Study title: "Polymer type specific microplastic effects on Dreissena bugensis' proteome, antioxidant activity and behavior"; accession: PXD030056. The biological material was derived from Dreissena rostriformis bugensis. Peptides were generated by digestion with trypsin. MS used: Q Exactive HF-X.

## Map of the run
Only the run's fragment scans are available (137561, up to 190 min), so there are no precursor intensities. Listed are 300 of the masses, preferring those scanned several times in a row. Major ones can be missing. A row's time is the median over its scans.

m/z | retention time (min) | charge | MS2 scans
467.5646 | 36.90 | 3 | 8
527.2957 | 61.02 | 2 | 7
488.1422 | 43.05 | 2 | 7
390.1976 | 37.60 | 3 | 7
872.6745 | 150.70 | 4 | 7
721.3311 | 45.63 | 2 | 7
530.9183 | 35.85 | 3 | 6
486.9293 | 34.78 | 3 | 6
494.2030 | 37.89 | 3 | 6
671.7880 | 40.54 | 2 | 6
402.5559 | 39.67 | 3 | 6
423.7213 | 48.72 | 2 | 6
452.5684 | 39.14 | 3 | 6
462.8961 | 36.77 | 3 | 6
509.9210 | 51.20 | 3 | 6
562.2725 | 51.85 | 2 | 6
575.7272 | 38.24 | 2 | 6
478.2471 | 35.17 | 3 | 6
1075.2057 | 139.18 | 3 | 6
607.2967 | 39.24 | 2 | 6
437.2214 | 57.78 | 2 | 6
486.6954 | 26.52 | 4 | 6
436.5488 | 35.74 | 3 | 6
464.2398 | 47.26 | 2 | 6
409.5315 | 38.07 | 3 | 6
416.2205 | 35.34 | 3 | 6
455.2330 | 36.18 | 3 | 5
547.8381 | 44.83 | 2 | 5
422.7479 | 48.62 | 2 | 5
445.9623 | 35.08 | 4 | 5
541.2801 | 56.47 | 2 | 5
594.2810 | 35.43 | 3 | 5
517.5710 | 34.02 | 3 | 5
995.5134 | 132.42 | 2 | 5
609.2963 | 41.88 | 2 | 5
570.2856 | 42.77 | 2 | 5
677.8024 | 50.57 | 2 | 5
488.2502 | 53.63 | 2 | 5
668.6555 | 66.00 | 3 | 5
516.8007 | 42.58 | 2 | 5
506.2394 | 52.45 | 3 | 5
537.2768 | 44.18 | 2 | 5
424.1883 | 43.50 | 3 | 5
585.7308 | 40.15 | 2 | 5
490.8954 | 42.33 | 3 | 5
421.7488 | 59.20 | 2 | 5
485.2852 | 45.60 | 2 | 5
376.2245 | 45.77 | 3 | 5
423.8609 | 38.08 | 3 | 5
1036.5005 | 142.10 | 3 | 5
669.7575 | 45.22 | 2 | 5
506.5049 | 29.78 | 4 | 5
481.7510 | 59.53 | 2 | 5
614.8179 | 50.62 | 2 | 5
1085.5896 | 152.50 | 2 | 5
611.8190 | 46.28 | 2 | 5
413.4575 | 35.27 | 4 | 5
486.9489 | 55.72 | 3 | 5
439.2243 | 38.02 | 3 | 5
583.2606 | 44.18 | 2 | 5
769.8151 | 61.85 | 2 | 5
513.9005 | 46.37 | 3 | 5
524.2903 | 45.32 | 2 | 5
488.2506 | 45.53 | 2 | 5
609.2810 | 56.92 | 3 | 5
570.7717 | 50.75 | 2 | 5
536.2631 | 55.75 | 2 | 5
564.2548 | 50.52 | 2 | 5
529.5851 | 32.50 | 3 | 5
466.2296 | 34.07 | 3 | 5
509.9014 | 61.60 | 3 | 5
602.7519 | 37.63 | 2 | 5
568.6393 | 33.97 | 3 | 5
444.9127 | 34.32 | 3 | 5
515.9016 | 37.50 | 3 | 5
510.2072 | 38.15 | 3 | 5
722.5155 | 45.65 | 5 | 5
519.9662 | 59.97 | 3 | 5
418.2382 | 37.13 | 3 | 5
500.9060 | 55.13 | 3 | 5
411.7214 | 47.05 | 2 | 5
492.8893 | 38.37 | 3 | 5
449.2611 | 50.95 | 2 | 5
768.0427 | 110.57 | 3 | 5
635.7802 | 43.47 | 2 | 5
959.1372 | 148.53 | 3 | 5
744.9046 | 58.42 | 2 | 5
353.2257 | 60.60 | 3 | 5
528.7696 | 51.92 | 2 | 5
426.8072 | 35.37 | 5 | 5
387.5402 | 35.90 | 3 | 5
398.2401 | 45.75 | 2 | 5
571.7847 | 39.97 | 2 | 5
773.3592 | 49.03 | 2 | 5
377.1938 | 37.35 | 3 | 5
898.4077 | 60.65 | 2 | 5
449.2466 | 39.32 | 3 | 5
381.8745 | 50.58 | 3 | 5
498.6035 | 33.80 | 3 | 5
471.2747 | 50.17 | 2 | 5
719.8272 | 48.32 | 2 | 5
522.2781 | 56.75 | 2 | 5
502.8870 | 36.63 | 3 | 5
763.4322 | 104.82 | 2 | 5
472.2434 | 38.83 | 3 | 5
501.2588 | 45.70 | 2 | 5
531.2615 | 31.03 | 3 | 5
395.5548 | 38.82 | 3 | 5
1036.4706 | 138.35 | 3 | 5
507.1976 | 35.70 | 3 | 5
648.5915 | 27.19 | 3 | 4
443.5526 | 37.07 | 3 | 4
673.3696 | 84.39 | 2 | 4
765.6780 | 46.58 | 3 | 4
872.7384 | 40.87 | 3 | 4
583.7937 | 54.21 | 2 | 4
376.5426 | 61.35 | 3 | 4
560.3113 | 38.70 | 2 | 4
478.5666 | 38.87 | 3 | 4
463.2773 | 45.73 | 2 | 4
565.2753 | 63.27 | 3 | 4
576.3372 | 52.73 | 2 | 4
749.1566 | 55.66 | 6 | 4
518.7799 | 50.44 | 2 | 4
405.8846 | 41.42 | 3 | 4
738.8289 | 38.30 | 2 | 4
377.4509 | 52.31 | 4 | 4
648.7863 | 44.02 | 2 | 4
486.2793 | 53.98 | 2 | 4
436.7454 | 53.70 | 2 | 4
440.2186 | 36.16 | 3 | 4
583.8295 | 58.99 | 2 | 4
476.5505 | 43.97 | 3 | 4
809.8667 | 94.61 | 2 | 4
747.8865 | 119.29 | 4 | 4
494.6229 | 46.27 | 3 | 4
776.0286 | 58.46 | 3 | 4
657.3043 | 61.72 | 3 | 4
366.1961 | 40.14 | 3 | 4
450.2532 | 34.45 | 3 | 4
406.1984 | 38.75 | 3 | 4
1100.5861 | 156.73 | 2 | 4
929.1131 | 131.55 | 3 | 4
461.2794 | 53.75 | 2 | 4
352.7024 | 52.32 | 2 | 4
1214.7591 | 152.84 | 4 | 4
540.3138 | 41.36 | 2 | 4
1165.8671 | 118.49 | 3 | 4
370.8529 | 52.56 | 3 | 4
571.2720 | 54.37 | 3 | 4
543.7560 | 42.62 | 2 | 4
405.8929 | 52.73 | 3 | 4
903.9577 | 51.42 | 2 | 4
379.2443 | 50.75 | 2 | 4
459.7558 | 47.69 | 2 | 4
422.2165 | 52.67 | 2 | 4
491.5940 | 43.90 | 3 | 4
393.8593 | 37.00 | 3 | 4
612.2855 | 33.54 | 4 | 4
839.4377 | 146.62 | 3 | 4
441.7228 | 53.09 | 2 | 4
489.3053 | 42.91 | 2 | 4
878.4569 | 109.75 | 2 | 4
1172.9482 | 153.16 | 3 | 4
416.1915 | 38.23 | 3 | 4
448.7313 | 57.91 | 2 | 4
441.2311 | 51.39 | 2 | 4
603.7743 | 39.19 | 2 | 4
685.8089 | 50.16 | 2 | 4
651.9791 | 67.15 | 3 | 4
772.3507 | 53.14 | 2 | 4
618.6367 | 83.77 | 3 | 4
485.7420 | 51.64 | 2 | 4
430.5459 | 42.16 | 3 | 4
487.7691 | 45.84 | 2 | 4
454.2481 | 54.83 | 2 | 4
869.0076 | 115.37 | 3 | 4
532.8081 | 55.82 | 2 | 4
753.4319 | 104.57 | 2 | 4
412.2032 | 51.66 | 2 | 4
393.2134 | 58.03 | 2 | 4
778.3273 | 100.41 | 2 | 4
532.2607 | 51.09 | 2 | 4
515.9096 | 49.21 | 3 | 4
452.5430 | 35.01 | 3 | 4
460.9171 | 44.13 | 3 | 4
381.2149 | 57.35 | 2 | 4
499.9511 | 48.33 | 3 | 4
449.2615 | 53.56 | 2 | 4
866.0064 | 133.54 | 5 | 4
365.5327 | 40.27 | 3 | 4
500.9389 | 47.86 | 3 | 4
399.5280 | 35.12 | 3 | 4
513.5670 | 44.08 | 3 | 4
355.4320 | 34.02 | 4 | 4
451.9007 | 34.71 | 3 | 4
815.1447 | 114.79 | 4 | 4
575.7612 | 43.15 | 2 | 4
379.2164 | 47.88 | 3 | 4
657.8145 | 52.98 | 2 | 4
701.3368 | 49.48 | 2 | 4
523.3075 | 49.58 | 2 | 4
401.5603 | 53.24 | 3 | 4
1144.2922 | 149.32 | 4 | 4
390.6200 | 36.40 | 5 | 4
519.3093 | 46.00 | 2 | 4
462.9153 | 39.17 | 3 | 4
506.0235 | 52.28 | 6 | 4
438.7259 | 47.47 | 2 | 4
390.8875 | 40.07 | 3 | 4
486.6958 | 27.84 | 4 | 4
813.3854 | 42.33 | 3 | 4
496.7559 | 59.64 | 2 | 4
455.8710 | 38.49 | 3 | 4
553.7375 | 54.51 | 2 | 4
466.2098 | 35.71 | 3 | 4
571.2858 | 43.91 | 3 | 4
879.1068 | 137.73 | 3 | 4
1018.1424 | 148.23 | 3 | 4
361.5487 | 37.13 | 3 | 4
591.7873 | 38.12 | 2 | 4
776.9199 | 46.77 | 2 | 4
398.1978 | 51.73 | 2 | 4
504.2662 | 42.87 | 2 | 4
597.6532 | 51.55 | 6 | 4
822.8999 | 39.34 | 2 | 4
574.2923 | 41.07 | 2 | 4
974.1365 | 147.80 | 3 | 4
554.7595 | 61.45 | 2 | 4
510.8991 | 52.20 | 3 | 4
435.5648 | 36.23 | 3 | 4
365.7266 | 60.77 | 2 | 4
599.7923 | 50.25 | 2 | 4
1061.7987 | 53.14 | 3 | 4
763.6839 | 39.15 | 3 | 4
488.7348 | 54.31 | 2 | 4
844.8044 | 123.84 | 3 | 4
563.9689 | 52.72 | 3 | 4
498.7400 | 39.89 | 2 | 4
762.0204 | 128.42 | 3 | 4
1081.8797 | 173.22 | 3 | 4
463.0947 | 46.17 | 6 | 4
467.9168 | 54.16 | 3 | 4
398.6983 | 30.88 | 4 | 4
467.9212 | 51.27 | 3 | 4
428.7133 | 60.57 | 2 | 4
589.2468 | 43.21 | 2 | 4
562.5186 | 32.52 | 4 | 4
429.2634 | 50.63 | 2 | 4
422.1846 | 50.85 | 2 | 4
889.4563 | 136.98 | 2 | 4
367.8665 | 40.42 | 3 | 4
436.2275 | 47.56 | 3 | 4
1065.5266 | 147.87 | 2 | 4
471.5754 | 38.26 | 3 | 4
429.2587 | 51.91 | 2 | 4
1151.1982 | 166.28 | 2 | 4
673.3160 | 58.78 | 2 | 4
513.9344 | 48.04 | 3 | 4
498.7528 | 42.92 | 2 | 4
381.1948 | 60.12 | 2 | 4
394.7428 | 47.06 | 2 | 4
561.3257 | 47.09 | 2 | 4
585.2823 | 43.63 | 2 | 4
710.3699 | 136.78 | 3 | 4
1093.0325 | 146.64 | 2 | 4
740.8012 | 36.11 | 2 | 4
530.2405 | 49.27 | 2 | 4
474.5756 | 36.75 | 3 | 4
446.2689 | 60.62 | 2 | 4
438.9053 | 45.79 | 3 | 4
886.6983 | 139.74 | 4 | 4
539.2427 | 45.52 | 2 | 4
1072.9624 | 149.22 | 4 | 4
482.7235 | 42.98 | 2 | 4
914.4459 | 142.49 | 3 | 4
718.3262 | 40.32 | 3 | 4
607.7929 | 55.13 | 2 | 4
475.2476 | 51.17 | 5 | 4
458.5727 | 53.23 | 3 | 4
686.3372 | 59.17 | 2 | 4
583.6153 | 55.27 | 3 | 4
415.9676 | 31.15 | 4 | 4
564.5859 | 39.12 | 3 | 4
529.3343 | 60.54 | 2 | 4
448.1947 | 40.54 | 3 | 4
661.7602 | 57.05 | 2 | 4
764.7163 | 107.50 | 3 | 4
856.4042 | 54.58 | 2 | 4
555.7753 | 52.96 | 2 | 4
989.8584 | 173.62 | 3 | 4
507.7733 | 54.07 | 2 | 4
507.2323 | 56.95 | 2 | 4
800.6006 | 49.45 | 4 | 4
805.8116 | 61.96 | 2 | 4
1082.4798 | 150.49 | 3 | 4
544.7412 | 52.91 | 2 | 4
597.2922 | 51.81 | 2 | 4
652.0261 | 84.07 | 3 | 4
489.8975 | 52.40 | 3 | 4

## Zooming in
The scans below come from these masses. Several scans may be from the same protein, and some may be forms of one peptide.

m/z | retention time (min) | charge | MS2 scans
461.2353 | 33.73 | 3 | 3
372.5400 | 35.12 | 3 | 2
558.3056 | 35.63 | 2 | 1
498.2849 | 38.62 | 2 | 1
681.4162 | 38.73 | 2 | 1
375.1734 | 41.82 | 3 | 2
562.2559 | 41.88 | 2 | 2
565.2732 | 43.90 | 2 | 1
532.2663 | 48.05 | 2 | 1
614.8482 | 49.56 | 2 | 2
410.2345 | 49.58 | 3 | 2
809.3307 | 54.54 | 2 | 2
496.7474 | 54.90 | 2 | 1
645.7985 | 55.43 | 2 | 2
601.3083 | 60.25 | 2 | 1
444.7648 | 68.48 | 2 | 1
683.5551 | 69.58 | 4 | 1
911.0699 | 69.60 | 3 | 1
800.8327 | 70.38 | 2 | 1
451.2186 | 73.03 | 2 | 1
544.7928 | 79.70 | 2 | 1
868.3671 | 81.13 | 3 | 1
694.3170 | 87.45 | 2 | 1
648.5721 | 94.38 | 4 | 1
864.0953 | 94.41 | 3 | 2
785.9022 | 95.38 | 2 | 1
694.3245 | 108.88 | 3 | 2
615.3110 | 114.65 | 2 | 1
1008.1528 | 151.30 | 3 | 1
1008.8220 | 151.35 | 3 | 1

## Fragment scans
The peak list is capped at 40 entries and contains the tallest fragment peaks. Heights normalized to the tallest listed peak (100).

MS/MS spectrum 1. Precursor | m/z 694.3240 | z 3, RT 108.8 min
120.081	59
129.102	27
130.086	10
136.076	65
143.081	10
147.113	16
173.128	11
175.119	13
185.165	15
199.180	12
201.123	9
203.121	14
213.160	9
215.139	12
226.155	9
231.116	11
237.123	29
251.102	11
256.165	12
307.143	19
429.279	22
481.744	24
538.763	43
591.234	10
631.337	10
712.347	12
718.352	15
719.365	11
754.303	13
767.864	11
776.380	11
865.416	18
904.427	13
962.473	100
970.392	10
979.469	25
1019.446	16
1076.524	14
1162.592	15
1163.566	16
Best candidate: QETYSYFSLPFC(+57.02)EGPKK
P(correct): 90%
Next best: none found
Ion assignments: immonium F = 120.08; y(1)-H2O = 129.10; y(1)-NH3 = 130.09; immonium Y = 136.08; y(1) = 147.11; internal-SL-CO = 173.13; internal-SL = 201.12; internal-PK = 226.16; internal-YS = 251.10; y(4) = 429.28; y(8)++ = 481.74; b(5)-H2O = 591.23; y(6) = 718.35; b(6)-H2O = 754.30; y(7) = 865.42; y(8) = 962.47; y(10) = 1162.59

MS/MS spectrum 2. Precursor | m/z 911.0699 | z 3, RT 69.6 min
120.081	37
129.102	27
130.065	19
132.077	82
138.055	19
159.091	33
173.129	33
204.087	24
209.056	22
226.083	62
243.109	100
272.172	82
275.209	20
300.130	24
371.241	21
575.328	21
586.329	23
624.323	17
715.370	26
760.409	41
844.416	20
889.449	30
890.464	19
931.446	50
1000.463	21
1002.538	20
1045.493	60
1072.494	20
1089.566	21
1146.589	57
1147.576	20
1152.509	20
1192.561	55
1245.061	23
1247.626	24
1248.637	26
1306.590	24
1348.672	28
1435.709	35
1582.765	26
Best candidate: NQGQC(+57.02)GSC(+57.02)WAFSTTGSIEGQHYKK
P(correct): 99%
Next best: none found
Ion assignments: immonium F = 120.08; y(1)-H2O = 129.10; immonium W = 159.09; b(2)-NH3 = 226.08; b(2) = 243.11; y(2) = 275.21; b(3) = 300.13; y(4) = 575.33; y(11)++ = 624.32; y(6) = 760.41; y(7) = 889.45; y(17)++ = 1000.46; y(8) = 1002.54; y(19)++ = 1072.49; y(9) = 1089.57; y(10) = 1146.59; y(20)++ = 1152.51; y(22)++ = 1245.06; y(11) = 1247.63; y(11) M+1 = 1248.64; y(12) = 1348.67; y(13) = 1435.71; y(14) = 1582.77

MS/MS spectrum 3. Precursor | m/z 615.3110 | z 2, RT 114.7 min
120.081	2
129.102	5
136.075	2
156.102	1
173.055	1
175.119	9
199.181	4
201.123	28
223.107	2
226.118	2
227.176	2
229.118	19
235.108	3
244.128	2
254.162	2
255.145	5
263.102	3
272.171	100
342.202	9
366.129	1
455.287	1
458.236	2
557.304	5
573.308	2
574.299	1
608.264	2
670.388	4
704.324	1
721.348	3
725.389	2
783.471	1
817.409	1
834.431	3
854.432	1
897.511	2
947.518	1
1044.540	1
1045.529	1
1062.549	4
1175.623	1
Best candidate: DFLEGLAPDPR
P(correct): 98%
Next best: none found
Ion assignments: immonium F = 120.08; y(1) = 175.12; a(2) = 235.11; y(2)-H2O = 254.16; y(2)-NH3 = 255.15; b(2) = 263.10; y(2) = 272.17; y(7) = 725.39; y(8) = 854.43

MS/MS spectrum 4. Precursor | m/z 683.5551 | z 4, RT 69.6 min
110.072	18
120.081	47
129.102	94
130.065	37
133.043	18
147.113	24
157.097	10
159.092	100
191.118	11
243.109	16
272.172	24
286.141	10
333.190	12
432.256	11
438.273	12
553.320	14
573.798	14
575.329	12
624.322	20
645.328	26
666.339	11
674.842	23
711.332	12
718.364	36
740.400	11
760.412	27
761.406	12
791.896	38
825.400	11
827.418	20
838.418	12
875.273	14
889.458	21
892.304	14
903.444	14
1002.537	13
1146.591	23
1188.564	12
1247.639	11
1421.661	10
The same neutral mass as scan 2, in a different charge state and at about the same time. Recurring here: scan 2's b(2), y(4), y(6), y(7), y(8), y(10), y(11) and y(11)++.
Best candidate: NQGQC(+57.02)GSC(+57.02)WAFSTTGSIEGQHYKK
P(correct): 99%
Next best: none found
Ion assignments: immonium H = 110.07; immonium F = 120.08; y(1)-H2O = 129.10; immonium C(cam) = 133.04; y(1) = 147.11; immonium W = 159.09; b(2) = 243.11; y(3) = 438.27; y(10)++ = 573.80; y(4) = 575.33; y(11)++ = 624.32; y(12)-NH3++ = 666.34; y(12)++ = 674.84; y(13)++ = 718.36; y(6) = 760.41; y(14)++ = 791.90; y(15)++ = 827.42; b(8)-NH3 = 875.27; y(7) = 889.46; b(8) = 892.30; y(8) = 1002.54; y(10) = 1146.59; y(11) = 1247.64

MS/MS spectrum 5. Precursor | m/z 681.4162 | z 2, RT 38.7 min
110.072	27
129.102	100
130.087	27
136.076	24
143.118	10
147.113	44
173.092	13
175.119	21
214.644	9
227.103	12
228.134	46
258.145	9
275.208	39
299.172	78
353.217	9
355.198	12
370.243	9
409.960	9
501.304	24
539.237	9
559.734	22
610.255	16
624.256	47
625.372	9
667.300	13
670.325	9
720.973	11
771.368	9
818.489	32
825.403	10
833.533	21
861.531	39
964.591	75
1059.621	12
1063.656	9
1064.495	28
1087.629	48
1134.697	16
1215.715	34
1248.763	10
Best candidate: INAVPRPIPEKK
P(correct): 99%
Next best: none found
Ion assignments: y(1)-H2O = 129.10; y(1)-NH3 = 130.09; y(1) = 147.11; internal-PE = 227.10; b(2) = 228.13; internal-EK = 258.15; y(2) = 275.21; b(3) = 299.17; internal-PEK = 355.20; y(4) = 501.30; a(8) = 833.53; b(8) = 861.53; y(8) = 964.59; y(9) = 1063.66; b(10) = 1087.63; y(10) = 1134.70; b(11) = 1215.72

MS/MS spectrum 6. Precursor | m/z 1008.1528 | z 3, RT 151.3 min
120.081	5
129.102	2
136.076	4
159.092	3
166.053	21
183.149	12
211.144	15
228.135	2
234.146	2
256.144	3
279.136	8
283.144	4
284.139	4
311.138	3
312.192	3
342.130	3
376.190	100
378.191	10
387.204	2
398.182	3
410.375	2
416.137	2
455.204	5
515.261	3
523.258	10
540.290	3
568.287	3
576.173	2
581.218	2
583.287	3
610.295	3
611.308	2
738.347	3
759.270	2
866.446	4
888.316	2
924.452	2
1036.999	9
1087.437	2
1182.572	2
Best candidate: YFAPWNGIPEDPVTGSAHTVLADYWSK picked at isotope +1
P(correct): 55%
Next best: YFAPWN(+0.98)GIPEDPVTGSAHTVLADYWSK - 5%
The 1 Da shift has two readings: isotope or deamidation.
Ion assignments for the leading candidate: immonium F = 120.08; y(1)-H2O = 129.10; immonium Y = 136.08; immonium W = 159.09; y(2) = 234.15; a(2) = 283.14; b(2) = 311.14; y(4) = 583.29; y(16)++ = 866.45; y(19)++ = 1037.00

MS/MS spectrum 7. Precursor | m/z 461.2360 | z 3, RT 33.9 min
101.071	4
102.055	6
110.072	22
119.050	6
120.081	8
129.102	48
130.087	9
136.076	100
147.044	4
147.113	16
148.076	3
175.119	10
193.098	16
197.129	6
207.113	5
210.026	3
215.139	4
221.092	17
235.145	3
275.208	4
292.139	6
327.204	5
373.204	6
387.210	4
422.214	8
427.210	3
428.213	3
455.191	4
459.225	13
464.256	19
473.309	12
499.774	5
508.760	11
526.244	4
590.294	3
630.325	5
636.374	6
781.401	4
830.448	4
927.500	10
Best candidate: VPGNFHVSTHSAK picked at isotope +1
P(correct): 30%
Next best: VPGN(+0.98)FHVSTHSAK - 25%
The 1 Da shift has two readings: isotope or deamidation.
Ion assignments for the leading candidate: immonium H = 110.07; immonium F = 120.08; y(1)-H2O = 129.10; y(1)-NH3 = 130.09; y(1) = 147.11; b(2) = 197.13; y(6) = 630.33

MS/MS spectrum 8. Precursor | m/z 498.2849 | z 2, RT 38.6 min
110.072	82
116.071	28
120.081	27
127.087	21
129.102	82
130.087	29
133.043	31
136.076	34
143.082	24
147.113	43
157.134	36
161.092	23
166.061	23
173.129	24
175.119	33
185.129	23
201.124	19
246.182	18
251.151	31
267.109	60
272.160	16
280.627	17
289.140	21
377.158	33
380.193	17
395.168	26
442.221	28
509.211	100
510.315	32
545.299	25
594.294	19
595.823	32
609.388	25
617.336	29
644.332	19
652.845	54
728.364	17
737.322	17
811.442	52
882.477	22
Best candidate: LASDVHVVR
P(correct): 99%
Next best: none found
Ion assignments: immonium H = 110.07; a(2) = 157.13; y(1) = 175.12; b(2) = 185.13; b(3) = 272.16; y(4) = 510.32; y(5) = 609.39; y(7) = 811.44; y(8) = 882.48

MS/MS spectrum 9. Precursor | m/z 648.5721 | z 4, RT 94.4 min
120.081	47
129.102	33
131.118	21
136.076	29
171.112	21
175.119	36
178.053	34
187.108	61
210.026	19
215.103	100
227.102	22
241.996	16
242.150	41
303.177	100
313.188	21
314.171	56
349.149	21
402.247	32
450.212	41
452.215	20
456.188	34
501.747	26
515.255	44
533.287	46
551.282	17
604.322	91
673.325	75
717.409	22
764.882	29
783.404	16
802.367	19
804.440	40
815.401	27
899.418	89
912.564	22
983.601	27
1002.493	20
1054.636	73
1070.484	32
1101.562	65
Best candidate: IGIC(+57.02)HGHQVVPWGDTESLAMVQR picked at isotope +1
P(correct): 99%
Next best: none found
Ion assignments: b(2) = 171.11; y(1) = 175.12; y(2) = 303.18; y(3) = 402.25; b(8)++ = 452.22; internal-PWGD = 456.19; b(9)++ = 501.75; y(4) = 533.29; b(10)++ = 551.28; y(5) = 604.32; y(6) = 717.41; y(7) = 804.44; b(9) = 1002.49; b(10) = 1101.56

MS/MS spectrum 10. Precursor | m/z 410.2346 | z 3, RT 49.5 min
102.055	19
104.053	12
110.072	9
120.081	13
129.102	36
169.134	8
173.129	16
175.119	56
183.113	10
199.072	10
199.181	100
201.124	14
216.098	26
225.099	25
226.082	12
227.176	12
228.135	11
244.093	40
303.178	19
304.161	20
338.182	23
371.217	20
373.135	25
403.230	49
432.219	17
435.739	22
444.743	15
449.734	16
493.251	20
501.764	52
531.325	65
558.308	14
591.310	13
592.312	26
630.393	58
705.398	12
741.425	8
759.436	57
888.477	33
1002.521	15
Best candidate: LINEEVKVER
P(correct): 99%
Next best: none found
Ion assignments: immonium E = 102.06; y(1) = 175.12; a(2) = 199.18; internal-NE-CO = 216.10; internal-NE-H2O = 226.08; b(2) = 227.18; internal-IN = 228.14; internal-NE = 244.09; y(2) = 304.16; y(6)-H2O++ = 371.22; internal-NEE = 373.14; y(3) = 403.23; y(7)-H2O++ = 435.74; y(7)++ = 444.74; y(8)-NH3++ = 493.25; y(8)++ = 501.76; y(4) = 531.33; y(9)++ = 558.31; y(5) = 630.39; y(6)-H2O = 741.43; y(6) = 759.44; y(7) = 888.48; y(8) = 1002.52

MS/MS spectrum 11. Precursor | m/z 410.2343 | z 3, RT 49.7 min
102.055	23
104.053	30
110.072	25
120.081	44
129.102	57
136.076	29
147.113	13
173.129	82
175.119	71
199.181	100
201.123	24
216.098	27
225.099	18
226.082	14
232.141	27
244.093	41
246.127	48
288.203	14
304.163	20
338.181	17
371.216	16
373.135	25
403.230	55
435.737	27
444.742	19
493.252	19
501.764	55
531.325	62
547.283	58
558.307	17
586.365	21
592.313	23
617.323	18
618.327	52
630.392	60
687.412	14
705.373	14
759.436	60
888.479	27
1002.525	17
The same precursor as scan 10 and at about the same time. The peaks in common include that scan's y(4), y(5), y(6), y(7), y(7)++, y(8), y(8)++ and y(9)++.
Best candidate: LINEEVKVER
P(correct): 99%
Next best: none found
Ion assignments: immonium E = 102.06; y(1) = 175.12; a(2) = 199.18; internal-NE-CO = 216.10; internal-NE-H2O = 226.08; internal-NE = 244.09; y(2) = 304.16; y(6)-H2O++ = 371.22; internal-NEE = 373.14; y(3) = 403.23; y(7)-H2O++ = 435.74; y(7)++ = 444.74; y(8)-NH3++ = 493.25; y(8)++ = 501.76; y(4) = 531.33; y(9)++ = 558.31; y(5) = 630.39; y(6) = 759.44; y(7) = 888.48; y(8) = 1002.53

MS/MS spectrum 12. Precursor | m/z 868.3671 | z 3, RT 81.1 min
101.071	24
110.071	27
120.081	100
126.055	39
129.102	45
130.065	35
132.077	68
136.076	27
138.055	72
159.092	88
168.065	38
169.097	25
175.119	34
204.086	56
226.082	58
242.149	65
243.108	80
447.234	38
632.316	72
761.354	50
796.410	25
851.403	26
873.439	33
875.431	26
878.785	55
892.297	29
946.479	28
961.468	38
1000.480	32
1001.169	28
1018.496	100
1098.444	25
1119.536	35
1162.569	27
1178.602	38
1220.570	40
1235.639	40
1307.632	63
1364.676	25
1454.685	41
Compared with scan 2, this peptide measures about 128.11 Da lighter. Shared peaks include scan 2's b(2). Shifted by that mass: that scan's y(6) to 632.32 (y(5) here), y(7) to 761.35 (y(6) here), y(9) to 961.47 (y(8) here), y(10) to 1018.50 (y(9) here), y(11) to 1119.54 (y(10) here).
Best candidate: NQGQC(+57.02)GSC(+57.02)WAFSTTGSIEGQHYK
P(correct): 90%
Next best: none found
Ion assignments: immonium Q = 101.07; immonium H = 110.07; immonium F = 120.08; y(1)-H2O = 129.10; immonium Y = 136.08; immonium W = 159.09; b(2)-NH3 = 226.08; b(2) = 243.11; y(3) = 447.23; y(5) = 632.32; y(6) = 761.35; b(8) = 892.30; y(8) = 961.47; y(9)-H2O = 1000.48; y(9) = 1018.50; y(10) = 1119.54; y(11) = 1220.57; y(12) = 1307.63; y(13) = 1454.69

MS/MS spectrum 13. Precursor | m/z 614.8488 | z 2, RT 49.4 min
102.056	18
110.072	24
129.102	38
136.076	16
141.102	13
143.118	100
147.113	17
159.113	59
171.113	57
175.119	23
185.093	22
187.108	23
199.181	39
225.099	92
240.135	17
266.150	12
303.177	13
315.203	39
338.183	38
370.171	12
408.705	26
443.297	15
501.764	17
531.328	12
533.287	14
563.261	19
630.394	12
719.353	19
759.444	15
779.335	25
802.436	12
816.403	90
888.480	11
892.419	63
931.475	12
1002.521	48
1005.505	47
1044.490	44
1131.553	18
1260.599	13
Same neutral mass as scan 10, in a different charge state and at about the same time. Shared peaks include scan 10's y(1), y(4), y(5), y(6), y(7), y(8) and y(8)++.
Best candidate: LINEEVKVER
P(correct): 90%
Next best: none found
Ion assignments: immonium E = 102.06; y(1) = 175.12; a(2) = 199.18; y(8)++ = 501.76; y(4) = 531.33; y(5) = 630.39; y(6) = 759.44; y(7) = 888.48; y(8) = 1002.52
Probable co-eluting peptide: SVGGNPGEVVC(+57.02)R, charge 2, m/z 615.80; its peaks: b(2) = 187.11; y(4) = 533.29; y(6) = 719.35; y(7) = 816.40; y(10) = 1044.49

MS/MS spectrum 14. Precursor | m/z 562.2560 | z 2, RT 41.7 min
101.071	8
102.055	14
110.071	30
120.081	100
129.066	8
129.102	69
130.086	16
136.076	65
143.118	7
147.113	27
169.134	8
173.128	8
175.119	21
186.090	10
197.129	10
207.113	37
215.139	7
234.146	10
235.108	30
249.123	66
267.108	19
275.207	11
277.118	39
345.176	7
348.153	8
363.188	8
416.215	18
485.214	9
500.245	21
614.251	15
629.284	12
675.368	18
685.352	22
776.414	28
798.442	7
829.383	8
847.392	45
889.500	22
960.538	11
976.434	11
Best candidate: FEAFEHESK
P(correct): 99%
Next best: none found
Ion assignments: immonium E = 102.06; immonium H = 110.07; immonium F = 120.08; y(1)-H2O = 129.10; y(1)-NH3 = 130.09; y(1) = 147.11; y(2) = 234.15; a(2) = 249.12; internal-EH = 267.11; b(2) = 277.12; y(3)-H2O = 345.18; b(3) = 348.15; y(3) = 363.19; internal-AFEH = 485.21; y(4) = 500.25; y(5) = 629.28; y(7)-H2O = 829.38; y(7) = 847.39; y(8) = 976.43
Probable co-eluting peptide: YALTGDEVKK, charge 2, m/z 562.30; its peaks: b(2) = 235.11; y(2) = 275.21; y(6) = 675.37; y(7) = 776.41; y(8) = 889.50; y(9) = 960.54

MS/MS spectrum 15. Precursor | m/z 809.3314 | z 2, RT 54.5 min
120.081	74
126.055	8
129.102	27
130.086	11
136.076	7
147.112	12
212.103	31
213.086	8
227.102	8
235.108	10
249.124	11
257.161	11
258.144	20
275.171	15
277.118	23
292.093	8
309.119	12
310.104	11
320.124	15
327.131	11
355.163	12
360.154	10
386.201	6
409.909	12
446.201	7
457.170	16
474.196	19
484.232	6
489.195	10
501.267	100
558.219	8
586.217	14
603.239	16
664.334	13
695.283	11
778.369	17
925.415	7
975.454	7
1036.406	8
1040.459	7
Best candidate: GDFEENM(+15.99)NYPEQK picked at isotope +1
P(correct): 99%
Next best: none found
Ion assignments: immonium F = 120.08; y(1)-H2O = 129.10; y(1)-NH3 = 130.09; immonium Y = 136.08; y(1) = 147.11; internal-PE = 227.10; internal-FE-CO = 249.12; y(2)-H2O = 257.16; y(2)-NH3 = 258.14; y(2) = 275.17; internal-FE = 277.12; b(3) = 320.12; internal-PEQ = 355.16; y(3)-H2O = 386.20; y(4) = 501.27; y(5) = 664.33; y(6) = 778.37; y(7) = 925.42; y(8)-CH4SO = 975.45

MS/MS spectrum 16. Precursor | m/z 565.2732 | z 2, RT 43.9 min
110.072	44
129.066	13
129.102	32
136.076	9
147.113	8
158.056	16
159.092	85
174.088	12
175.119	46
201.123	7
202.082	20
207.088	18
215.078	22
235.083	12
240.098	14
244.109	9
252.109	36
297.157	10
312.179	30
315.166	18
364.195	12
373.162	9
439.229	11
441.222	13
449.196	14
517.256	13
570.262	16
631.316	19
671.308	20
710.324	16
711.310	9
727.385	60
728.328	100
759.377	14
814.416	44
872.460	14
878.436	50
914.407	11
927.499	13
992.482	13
Best candidate: HNPLNDYTR
P(correct): 80%
Next best: none found
Ion assignments: immonium H = 110.07; immonium Y = 136.08; y(1) = 175.12; b(2)-NH3 = 235.08; b(2) = 252.11; y(3) = 439.23; y(7) = 878.44; y(8) = 992.48

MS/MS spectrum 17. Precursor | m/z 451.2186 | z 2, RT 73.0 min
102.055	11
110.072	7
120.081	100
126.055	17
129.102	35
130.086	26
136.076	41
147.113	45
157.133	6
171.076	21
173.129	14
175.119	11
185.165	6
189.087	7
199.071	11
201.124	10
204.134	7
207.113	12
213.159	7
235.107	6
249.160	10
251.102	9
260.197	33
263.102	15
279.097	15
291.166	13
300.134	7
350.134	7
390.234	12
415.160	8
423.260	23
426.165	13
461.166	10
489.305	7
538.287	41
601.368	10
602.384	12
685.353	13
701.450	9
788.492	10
Best candidate: ESFDYLK
P(correct): 99%
Next best: none found
Ion assignments: a(1) = 102.06; immonium F = 120.08; y(1)-H2O = 129.10; y(1)-NH3 = 130.09; immonium Y = 136.08; y(1) = 147.11; a(2) = 189.09; b(2)-H2O = 199.07; internal-SF-CO = 207.11; internal-SF = 235.11; internal-DY-CO = 251.10; y(2) = 260.20; internal-FD = 263.10; internal-DY = 279.10; internal-SFD = 350.13; y(3) = 423.26; internal-FDY = 426.17; b(4)-H2O = 461.17; y(4) = 538.29; y(5) = 685.35

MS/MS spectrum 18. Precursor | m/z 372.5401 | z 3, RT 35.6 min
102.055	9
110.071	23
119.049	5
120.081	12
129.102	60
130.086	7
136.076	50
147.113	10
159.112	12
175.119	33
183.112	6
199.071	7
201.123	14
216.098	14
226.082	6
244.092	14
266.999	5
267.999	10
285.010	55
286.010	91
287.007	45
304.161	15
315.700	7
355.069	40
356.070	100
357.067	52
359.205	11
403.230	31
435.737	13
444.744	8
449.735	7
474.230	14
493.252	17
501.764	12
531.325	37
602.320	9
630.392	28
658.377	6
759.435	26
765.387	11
Compared with scan 11, this peptide measures about 113.08 Da lighter. The peaks in common include that scan's y(1), y(2), y(3), y(4), y(5), y(6), y(7)++ and y(8)++.
Best candidate: INEEVKVER
P(correct): 99%
Next best: none found
Ion assignments: immonium E = 102.06; y(1) = 175.12; y(2) = 304.16; y(5)++ = 315.70; y(3) = 403.23; y(7)-H2O++ = 435.74; y(7)++ = 444.74; y(8)-NH3++ = 493.25; y(8)++ = 501.76; y(4) = 531.33; y(5) = 630.39; y(6) = 759.44

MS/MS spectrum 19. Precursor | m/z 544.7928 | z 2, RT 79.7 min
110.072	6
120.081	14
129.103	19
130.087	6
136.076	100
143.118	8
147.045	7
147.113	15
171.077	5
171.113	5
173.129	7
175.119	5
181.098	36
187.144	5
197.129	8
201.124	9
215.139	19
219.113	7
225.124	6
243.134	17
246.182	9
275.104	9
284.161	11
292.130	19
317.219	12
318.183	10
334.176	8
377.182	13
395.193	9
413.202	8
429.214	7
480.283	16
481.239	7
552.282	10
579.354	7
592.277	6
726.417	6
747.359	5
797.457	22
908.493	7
Best candidate: YQAFVYAVK
P(correct): 99%
Next best: none found
Ion assignments: immonium F = 120.08; y(1)-H2O = 129.10; y(1)-NH3 = 130.09; immonium Y = 136.08; internal-AV-CO = 143.12; y(1) = 147.11; internal-AV = 171.11; internal-AF = 219.11; y(2) = 246.18; b(2)-NH3 = 275.10; b(2) = 292.13; y(3) = 317.22; internal-AFV = 318.18; internal-VYA = 334.18; y(4) = 480.28; y(5) = 579.35; b(5)-NH3 = 592.28; y(6) = 726.42; y(7) = 797.46; y(8)-NH3 = 908.49

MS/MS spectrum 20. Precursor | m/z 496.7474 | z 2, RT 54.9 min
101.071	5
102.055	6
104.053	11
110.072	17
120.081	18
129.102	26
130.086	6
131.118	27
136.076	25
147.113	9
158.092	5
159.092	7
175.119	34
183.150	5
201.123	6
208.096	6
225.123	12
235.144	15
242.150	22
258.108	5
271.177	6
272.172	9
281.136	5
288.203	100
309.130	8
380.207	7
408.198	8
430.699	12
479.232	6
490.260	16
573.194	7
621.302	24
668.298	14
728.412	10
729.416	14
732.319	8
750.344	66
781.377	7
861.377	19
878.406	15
Best candidate: NPLNDYTR
P(correct): 65%
Next best: none found
Ion assignments: immonium Y = 136.08; y(1)-NH3 = 158.09; y(1) = 175.12; y(5) = 668.30; y(6) = 781.38

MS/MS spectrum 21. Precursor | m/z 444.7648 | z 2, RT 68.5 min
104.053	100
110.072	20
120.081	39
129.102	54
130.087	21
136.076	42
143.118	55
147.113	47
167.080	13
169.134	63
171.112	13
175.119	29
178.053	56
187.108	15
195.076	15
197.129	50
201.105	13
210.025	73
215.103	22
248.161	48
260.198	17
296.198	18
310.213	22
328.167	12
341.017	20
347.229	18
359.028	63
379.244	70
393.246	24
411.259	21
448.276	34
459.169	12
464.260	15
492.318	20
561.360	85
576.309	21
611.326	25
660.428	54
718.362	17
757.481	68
Best candidate: MPVTLSLK
P(correct): 95%
Next best: none found
Ion assignments: immonium M = 104.05; y(1)-H2O = 129.10; y(1)-NH3 = 130.09; y(1) = 147.11; a(2) = 201.11; y(2) = 260.20; b(3) = 328.17; y(3) = 347.23; y(7)++ = 379.24; internal-PVTL = 411.26; y(5) = 561.36; b(6)-H2O = 611.33; y(6) = 660.43; y(7) = 757.48

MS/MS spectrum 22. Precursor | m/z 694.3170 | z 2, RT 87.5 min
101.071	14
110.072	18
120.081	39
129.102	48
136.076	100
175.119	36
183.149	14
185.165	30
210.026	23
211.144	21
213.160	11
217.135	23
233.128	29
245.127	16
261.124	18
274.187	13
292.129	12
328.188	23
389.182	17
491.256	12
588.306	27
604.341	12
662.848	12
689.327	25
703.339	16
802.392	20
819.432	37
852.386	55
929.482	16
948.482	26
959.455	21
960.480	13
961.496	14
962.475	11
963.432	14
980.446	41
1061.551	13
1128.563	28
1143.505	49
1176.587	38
Best candidate: FPYQYTYSYR
P(correct): 99%
Next best: none found
Ion assignments: immonium Q = 101.07; immonium F = 120.08; immonium Y = 136.08; y(1) = 175.12; a(2) = 217.14; b(2) = 245.13; internal-PYQ = 389.18; y(5) = 689.33; y(6) = 852.39; b(7) = 963.43; y(7) = 980.45; y(8) = 1143.51
Probable co-eluting peptide: LVDLESQLSQTR, charge 2, m/z 694.87; its peaks: b(2) = 213.16; b(3) = 328.19; y(4) = 491.26; y(5) = 604.34; y(7) = 819.43; y(9) = 1061.55; y(10) = 1176.59

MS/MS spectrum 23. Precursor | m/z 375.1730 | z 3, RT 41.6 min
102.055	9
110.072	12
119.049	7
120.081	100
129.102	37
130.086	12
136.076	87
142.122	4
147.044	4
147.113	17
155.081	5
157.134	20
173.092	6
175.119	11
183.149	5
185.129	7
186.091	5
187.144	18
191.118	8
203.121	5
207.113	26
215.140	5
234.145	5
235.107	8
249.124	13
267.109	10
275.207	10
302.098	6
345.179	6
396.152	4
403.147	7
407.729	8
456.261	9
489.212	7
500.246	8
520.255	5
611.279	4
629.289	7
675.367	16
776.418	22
The same neutral mass as scan 14, in a different charge state and at about the same time. The peaks in common include scan 14's y(1), y(2), y(4) and y(5).
Best candidate: FEAFEHESK
P(correct): 99%
Next best: none found
Ion assignments: immonium E = 102.06; immonium H = 110.07; immonium F = 120.08; y(1)-H2O = 129.10; y(1)-NH3 = 130.09; y(1) = 147.11; y(3)-H2O++ = 173.09; y(2) = 234.15; a(2) = 249.12; y(3)-H2O = 345.18; internal-EHE = 396.15; y(4) = 500.25; y(5)-H2O = 611.28; y(5) = 629.29

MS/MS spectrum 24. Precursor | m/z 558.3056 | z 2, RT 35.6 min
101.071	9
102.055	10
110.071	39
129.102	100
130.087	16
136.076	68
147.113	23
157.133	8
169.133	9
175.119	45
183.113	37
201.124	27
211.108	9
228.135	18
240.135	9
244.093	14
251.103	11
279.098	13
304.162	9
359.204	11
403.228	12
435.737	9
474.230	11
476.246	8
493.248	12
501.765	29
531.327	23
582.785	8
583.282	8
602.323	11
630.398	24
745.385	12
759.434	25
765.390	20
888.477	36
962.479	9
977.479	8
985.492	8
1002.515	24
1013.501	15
Same neutral mass as scan 18, at another charge and at about the same time. Shared peaks include scan 18's y(1), y(2), y(3), y(4), y(5), y(6) and y(8)++.
Best candidate: INEEVKVER
P(correct): 99%
Next best: none found
Ion assignments: immonium E = 102.06; y(1) = 175.12; b(2)-NH3 = 211.11; b(2) = 228.14; y(2) = 304.16; y(3) = 403.23; y(7)-H2O++ = 435.74; y(8)-NH3++ = 493.25; y(8)++ = 501.77; y(4) = 531.33; y(5) = 630.40; y(6) = 759.43; y(7) = 888.48; y(8)-NH3 = 985.49; y(8) = 1002.52

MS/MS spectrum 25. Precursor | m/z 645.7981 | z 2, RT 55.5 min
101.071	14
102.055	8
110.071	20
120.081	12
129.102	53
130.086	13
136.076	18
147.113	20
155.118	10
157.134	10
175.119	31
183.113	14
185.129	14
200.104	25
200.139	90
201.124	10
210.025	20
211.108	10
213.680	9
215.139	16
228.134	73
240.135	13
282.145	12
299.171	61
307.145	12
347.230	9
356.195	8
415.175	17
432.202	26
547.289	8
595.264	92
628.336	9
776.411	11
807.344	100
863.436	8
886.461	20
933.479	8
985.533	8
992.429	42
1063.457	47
Best candidate: NLAGQPDYPC(+57.02)R
P(correct): 99%
Next best: none found
Ion assignments: immonium Q = 101.07; immonium Y = 136.08; internal-LA-CO = 157.13; y(1) = 175.12; internal-LA = 185.13; a(2) = 200.14; b(2)-NH3 = 211.11; b(2) = 228.13; b(3)-NH3 = 282.15; b(3) = 299.17; b(4) = 356.20; y(3)-NH3 = 415.18; y(3) = 432.20; y(4) = 595.26; y(6) = 807.34; y(8) = 992.43; y(9) = 1063.46

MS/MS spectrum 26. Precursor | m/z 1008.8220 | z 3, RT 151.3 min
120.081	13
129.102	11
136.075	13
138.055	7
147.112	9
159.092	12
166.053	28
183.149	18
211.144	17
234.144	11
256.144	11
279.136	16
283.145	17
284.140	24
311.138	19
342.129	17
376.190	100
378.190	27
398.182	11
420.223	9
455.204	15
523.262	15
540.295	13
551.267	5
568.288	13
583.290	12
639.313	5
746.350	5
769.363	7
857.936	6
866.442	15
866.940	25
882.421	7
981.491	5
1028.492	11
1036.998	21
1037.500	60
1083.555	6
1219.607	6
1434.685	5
Best candidate: YFAPWNGIPEDPVTGSAHTVLADYWSK picked at isotope +3
P(correct): 80%
Next best: YFAPWN(+0.98)GIPEDPVTGSAHTVLADYWSK picked at isotope +2 - 10%
The 1 Da shift has two readings: isotope or deamidation.
Ion assignments for the leading candidate: immonium F = 120.08; y(1)-H2O = 129.10; immonium Y = 136.08; y(1) = 147.11; immonium W = 159.09; y(2) = 234.14; a(2) = 283.15; b(2) = 311.14; internal-PED = 342.13; internal-PWN = 398.18; y(3) = 420.22; internal-PWNG = 455.20; internal-PWNGI = 568.29; y(4) = 583.29; y(6) = 769.36; y(16)-NH3++ = 857.94; y(16)++ = 866.44; y(16)++ M+1 = 866.94; y(7) = 882.42; y(8) = 981.49; b(9)-H2O = 1028.49; y(19)++ = 1037.00; y(19)++ M+1 = 1037.50; y(10) = 1219.61; y(13) = 1434.69

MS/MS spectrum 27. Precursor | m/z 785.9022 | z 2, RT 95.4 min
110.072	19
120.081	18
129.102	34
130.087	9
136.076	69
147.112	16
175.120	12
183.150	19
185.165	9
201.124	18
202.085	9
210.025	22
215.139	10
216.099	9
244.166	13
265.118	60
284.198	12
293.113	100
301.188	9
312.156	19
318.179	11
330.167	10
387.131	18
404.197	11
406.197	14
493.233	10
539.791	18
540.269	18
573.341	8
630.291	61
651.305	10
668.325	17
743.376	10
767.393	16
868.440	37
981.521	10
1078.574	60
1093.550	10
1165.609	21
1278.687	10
Best candidate: YELSPITVQYTEK
P(correct): 99%
Next best: none found
Ion assignments: y(1)-H2O = 129.10; y(1)-NH3 = 130.09; immonium Y = 136.08; y(1) = 147.11; internal-LS = 201.12; internal-IT = 215.14; a(2) = 265.12; b(2) = 293.11; internal-ELS-H2O = 312.16; internal-ELS = 330.17; b(3) = 406.20; b(4) = 493.23; y(9)++ = 539.79; y(4) = 540.27; y(5)-NH3 = 651.31; y(5) = 668.33; y(6) = 767.39; y(7) = 868.44; y(8) = 981.52; y(9) = 1078.57; y(10) = 1165.61; y(11) = 1278.69

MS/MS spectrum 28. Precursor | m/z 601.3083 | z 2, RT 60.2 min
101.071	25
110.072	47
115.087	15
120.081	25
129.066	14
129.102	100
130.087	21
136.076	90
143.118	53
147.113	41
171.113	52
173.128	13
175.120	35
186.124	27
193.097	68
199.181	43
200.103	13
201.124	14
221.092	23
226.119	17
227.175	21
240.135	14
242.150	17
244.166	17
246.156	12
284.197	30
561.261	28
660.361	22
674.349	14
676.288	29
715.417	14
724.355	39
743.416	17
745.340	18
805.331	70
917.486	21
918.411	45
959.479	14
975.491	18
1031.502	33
Best candidate: AVLIEDEGEAR
P(correct): 99%
Next best: none found
Ion assignments: a(2) = 143.12; b(2) = 171.11; y(1) = 175.12; y(2) = 246.16; b(3) = 284.20; y(5) = 561.26; y(6) = 676.29; y(7) = 805.33; y(8) = 918.41; y(9) = 1031.50

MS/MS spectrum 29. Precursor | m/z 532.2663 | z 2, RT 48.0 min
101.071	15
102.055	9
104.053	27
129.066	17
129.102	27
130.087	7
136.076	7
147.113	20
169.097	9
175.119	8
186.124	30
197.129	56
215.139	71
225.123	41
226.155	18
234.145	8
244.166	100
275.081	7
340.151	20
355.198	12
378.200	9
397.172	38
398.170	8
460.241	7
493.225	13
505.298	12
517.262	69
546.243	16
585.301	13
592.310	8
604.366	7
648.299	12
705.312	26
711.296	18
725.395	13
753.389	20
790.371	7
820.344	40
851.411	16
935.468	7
Best candidate: GADDTVSLASK
P(correct): 90%
Next best: none found
Ion assignments: a(2) = 101.07; b(2) = 129.07; y(1)-H2O = 129.10; y(1)-NH3 = 130.09; y(1) = 147.11; y(2) = 234.15; y(5) = 505.30; y(6) = 604.37; y(9) = 935.47

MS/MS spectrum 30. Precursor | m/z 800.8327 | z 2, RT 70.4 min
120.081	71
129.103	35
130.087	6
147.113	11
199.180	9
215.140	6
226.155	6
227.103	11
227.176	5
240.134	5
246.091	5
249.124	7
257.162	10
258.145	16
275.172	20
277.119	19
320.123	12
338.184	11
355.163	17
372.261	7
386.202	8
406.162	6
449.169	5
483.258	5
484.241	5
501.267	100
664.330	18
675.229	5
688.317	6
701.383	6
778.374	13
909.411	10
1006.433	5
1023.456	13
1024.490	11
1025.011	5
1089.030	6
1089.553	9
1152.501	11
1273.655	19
Best candidate: GDFEENMNYPEQK
P(correct): 99%
Next best: none found
Ion assignments: immonium F = 120.08; y(1)-H2O = 129.10; y(1)-NH3 = 130.09; y(1) = 147.11; internal-PE = 227.10; internal-NM = 246.09; internal-FE-CO = 249.12; y(2)-H2O = 257.16; y(2)-NH3 = 258.15; y(2) = 275.17; internal-FE = 277.12; b(3) = 320.12; internal-PEQ = 355.16; y(3)-H2O = 386.20; internal-FEE = 406.16; b(4) = 449.17; y(4)-H2O = 483.26; y(4)-NH3 = 484.24; y(4) = 501.27; y(5) = 664.33; b(6)-NH3 = 675.23; y(6) = 778.37; y(7) = 909.41; y(8)-NH3 = 1006.43; y(8) = 1023.46; y(9) = 1152.50

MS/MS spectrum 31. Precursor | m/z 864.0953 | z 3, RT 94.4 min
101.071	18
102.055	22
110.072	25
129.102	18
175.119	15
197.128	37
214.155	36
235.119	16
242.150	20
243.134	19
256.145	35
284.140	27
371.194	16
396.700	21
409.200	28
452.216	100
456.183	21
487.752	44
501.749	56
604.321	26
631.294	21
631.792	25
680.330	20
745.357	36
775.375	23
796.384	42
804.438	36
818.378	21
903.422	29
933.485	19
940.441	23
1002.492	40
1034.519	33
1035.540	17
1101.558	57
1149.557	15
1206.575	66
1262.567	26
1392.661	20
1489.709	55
Best candidate: IGIC(+57.02)HGHQVVPWGDTESLAMVQR
P(correct): 99%
Next best: none found
Ion assignments: immonium Q = 101.07; immonium E = 102.06; immonium H = 110.07; y(1) = 175.12; internal-VP = 197.13; internal-PW-CO = 256.15; internal-PW = 284.14; b(8)++ = 452.22; b(9)++ = 501.75; y(5) = 604.32; y(13)++ = 745.36; b(7) = 775.38; y(7) = 804.44; b(8) = 903.42; y(8) = 933.49; b(9) = 1002.49; y(9) = 1034.52; b(10) = 1101.56; y(10) = 1149.56; y(11) = 1206.58; y(12) = 1392.66; y(13) = 1489.71

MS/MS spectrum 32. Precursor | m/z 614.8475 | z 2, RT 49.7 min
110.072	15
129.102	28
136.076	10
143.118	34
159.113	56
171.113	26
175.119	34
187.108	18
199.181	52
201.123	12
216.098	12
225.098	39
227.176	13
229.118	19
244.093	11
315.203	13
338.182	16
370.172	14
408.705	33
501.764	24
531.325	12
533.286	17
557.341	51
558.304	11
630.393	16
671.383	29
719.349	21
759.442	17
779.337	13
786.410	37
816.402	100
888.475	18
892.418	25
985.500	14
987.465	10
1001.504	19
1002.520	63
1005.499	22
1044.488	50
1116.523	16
The same neutral mass as scan 11, in a different charge state and at about the same time. The peaks in common include that scan's y(1), y(4), y(5), y(6), y(7), y(8), y(8)++ and y(9)++.
Best candidate: LINEEVKVER
P(correct): 99%
Next best: none found
Ion assignments: y(1) = 175.12; a(2) = 199.18; b(2) = 227.18; y(8)++ = 501.76; y(4) = 531.33; y(9)++ = 558.30; y(5) = 630.39; y(6) = 759.44; y(7) = 888.48; y(8)-NH3 = 985.50; y(8) = 1002.52
Probable co-eluting peptide: SVGGNPGEVVC(+57.02)R, charge 2, m/z 615.80; its peaks: b(2) = 187.11; y(4) = 533.29; y(6) = 719.35; y(7) = 816.40; y(9) = 987.47; y(10) = 1044.49

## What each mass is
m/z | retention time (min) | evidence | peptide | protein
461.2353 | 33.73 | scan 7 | VPGNFHVSTHSAK picked at isotope +1 (only a guess) | Endoplasmic reticulum vesicle transporter C-terminal domain-containing protein (A0A9D4F1W5), if the peptide is right
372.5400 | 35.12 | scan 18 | INEEVKVER | Vacuolar protein sorting-associated protein 29 (A0A9D4M724)
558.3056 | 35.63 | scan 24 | INEEVKVER | Vacuolar protein sorting-associated protein 29 (A0A9D4M724)
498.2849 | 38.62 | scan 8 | LASDVHVVR | Vacuolar protein sorting-associated protein 29 (A0A9D4M724)
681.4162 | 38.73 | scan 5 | INAVPRPIPEKK | Transmembrane 9 superfamily member (A0A9D4LTG3)
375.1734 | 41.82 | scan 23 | FEAFEHESK | Vacuolar protein sorting-associated protein 29 (A0A9D4M724)
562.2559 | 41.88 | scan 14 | FEAFEHESK | Vacuolar protein sorting-associated protein 29 (A0A9D4M724)
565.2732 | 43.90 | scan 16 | HNPLNDYTR (uncertain) | 18 kDa Sin3-associated polypeptide (A0A9D4HX49), if the peptide is right
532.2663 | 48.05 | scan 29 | GADDTVSLASK | 18 kDa Sin3-associated polypeptide (A0A9D4HX49)
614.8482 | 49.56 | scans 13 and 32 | LINEEVKVER | Vacuolar protein sorting-associated protein 29 (A0A9D4M724)
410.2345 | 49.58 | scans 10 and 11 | LINEEVKVER | Vacuolar protein sorting-associated protein 29 (A0A9D4M724)
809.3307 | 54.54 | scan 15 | GDFEENM(+15.99)NYPEQK picked at isotope +1 | Vacuolar protein sorting-associated protein 29 (A0A9D4M724)
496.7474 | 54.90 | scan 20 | NPLNDYTR (uncertain) | 18 kDa Sin3-associated polypeptide (A0A9D4HX49), if the peptide is right
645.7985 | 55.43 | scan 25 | NLAGQPDYPC(+57.02)R | Transmembrane 9 superfamily member (A0A9D4LTG3)
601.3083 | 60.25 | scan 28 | AVLIEDEGEAR | Acetyl-CoA carboxylase (A0A9D4HMB8)
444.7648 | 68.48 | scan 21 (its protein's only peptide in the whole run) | MPVTLSLK | MAGUK p55 subfamily member 7 (A0A9D4DFN1) (rests on one peptide)
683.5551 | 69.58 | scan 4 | NQGQC(+57.02)GSC(+57.02)WAFSTTGSIEGQHYKK | Cathepsin L (A0A9D4D7B4)
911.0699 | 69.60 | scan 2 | NQGQC(+57.02)GSC(+57.02)WAFSTTGSIEGQHYKK | Cathepsin L (A0A9D4D7B4)
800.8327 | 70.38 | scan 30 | GDFEENMNYPEQK | Vacuolar protein sorting-associated protein 29 (A0A9D4M724)
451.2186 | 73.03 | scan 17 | ESFDYLK | Vacuolar protein sorting-associated protein 29 (A0A9D4M724)
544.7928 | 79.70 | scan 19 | YQAFVYAVK | Transmembrane 9 superfamily member (A0A9D4LTG3)
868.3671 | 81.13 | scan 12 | NQGQC(+57.02)GSC(+57.02)WAFSTTGSIEGQHYK | Cathepsin L (A0A9D4D7B4)
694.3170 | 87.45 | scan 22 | FPYQYTYSYR | Endoplasmic reticulum vesicle transporter C-terminal domain-containing protein (A0A9D4F1W5)
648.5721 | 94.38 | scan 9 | IGIC(+57.02)HGHQVVPWGDTESLAMVQR picked at isotope +1 | Vacuolar protein sorting-associated protein 29 (A0A9D4M724)
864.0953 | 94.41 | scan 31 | IGIC(+57.02)HGHQVVPWGDTESLAMVQR | Vacuolar protein sorting-associated protein 29 (A0A9D4M724)
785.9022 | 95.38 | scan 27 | YELSPITVQYTEK | Endoplasmic reticulum vesicle transporter C-terminal domain-containing protein (A0A9D4F1W5)
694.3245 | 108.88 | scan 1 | QETYSYFSLPFC(+57.02)EGPKK | Transmembrane 9 superfamily member (A0A9D4LTG3)
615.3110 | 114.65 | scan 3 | DFLEGLAPDPR | Phenazine biosynthesis-like domain-containing protein (A0A9D4RD88)
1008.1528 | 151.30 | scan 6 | YFAPWNGIPEDPVTGSAHTVLADYWSK picked at isotope +1 (uncertain) | Phenazine biosynthesis-like domain-containing protein (A0A9D4RD88), if the peptide is right
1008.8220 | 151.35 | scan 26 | YFAPWNGIPEDPVTGSAHTVLADYWSK picked at isotope +3 (uncertain) | Phenazine biosynthesis-like domain-containing protein (A0A9D4RD88)

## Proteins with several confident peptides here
- Scans 1, 5, 19 and 25: 4 peptides of Transmembrane 9 superfamily member (DPMN_025540, A0A9D4LTG3, Dreissena polymorpha). These scans cover residues 44-60, 106-114 and 407-429 of its 581 residues.
- Scans 2, 4 and 12: 2 peptides of Cathepsin L (DPMN_046119, A0A9D4D7B4, Dreissena polymorpha). These scans cover residues 147-170 of its 280 residues.
- Scans 3 and 26: 2 peptides of Phenazine biosynthesis-like domain-containing protein (DPMN_027197, A0A9D4RD88, Dreissena polymorpha). These scans cover residues 176-186 and 219-245 of its 294 residues. Scan 6 may belong here too.
- Scans 8, 9, 10, 11, 13, 14, 15, 17, 18, 23, 24, 30, 31 and 32: 7 peptides of Vacuolar protein sorting-associated protein 29 (DPMN_033991, A0A9D4M724, Dreissena polymorpha). These scans cover residues 44-50, 52-73, 82-104, 119-127 and 167-176 of its 182 residues.
- Scans 22 and 27: 2 peptides of Endoplasmic reticulum vesicle transporter C-terminal domain-containing protein (DPMN_168013, A0A9D4F1W5, Dreissena polymorpha). These scans cover residues 122-131 and 150-162 of its 207 residues. Scan 7 may belong here too.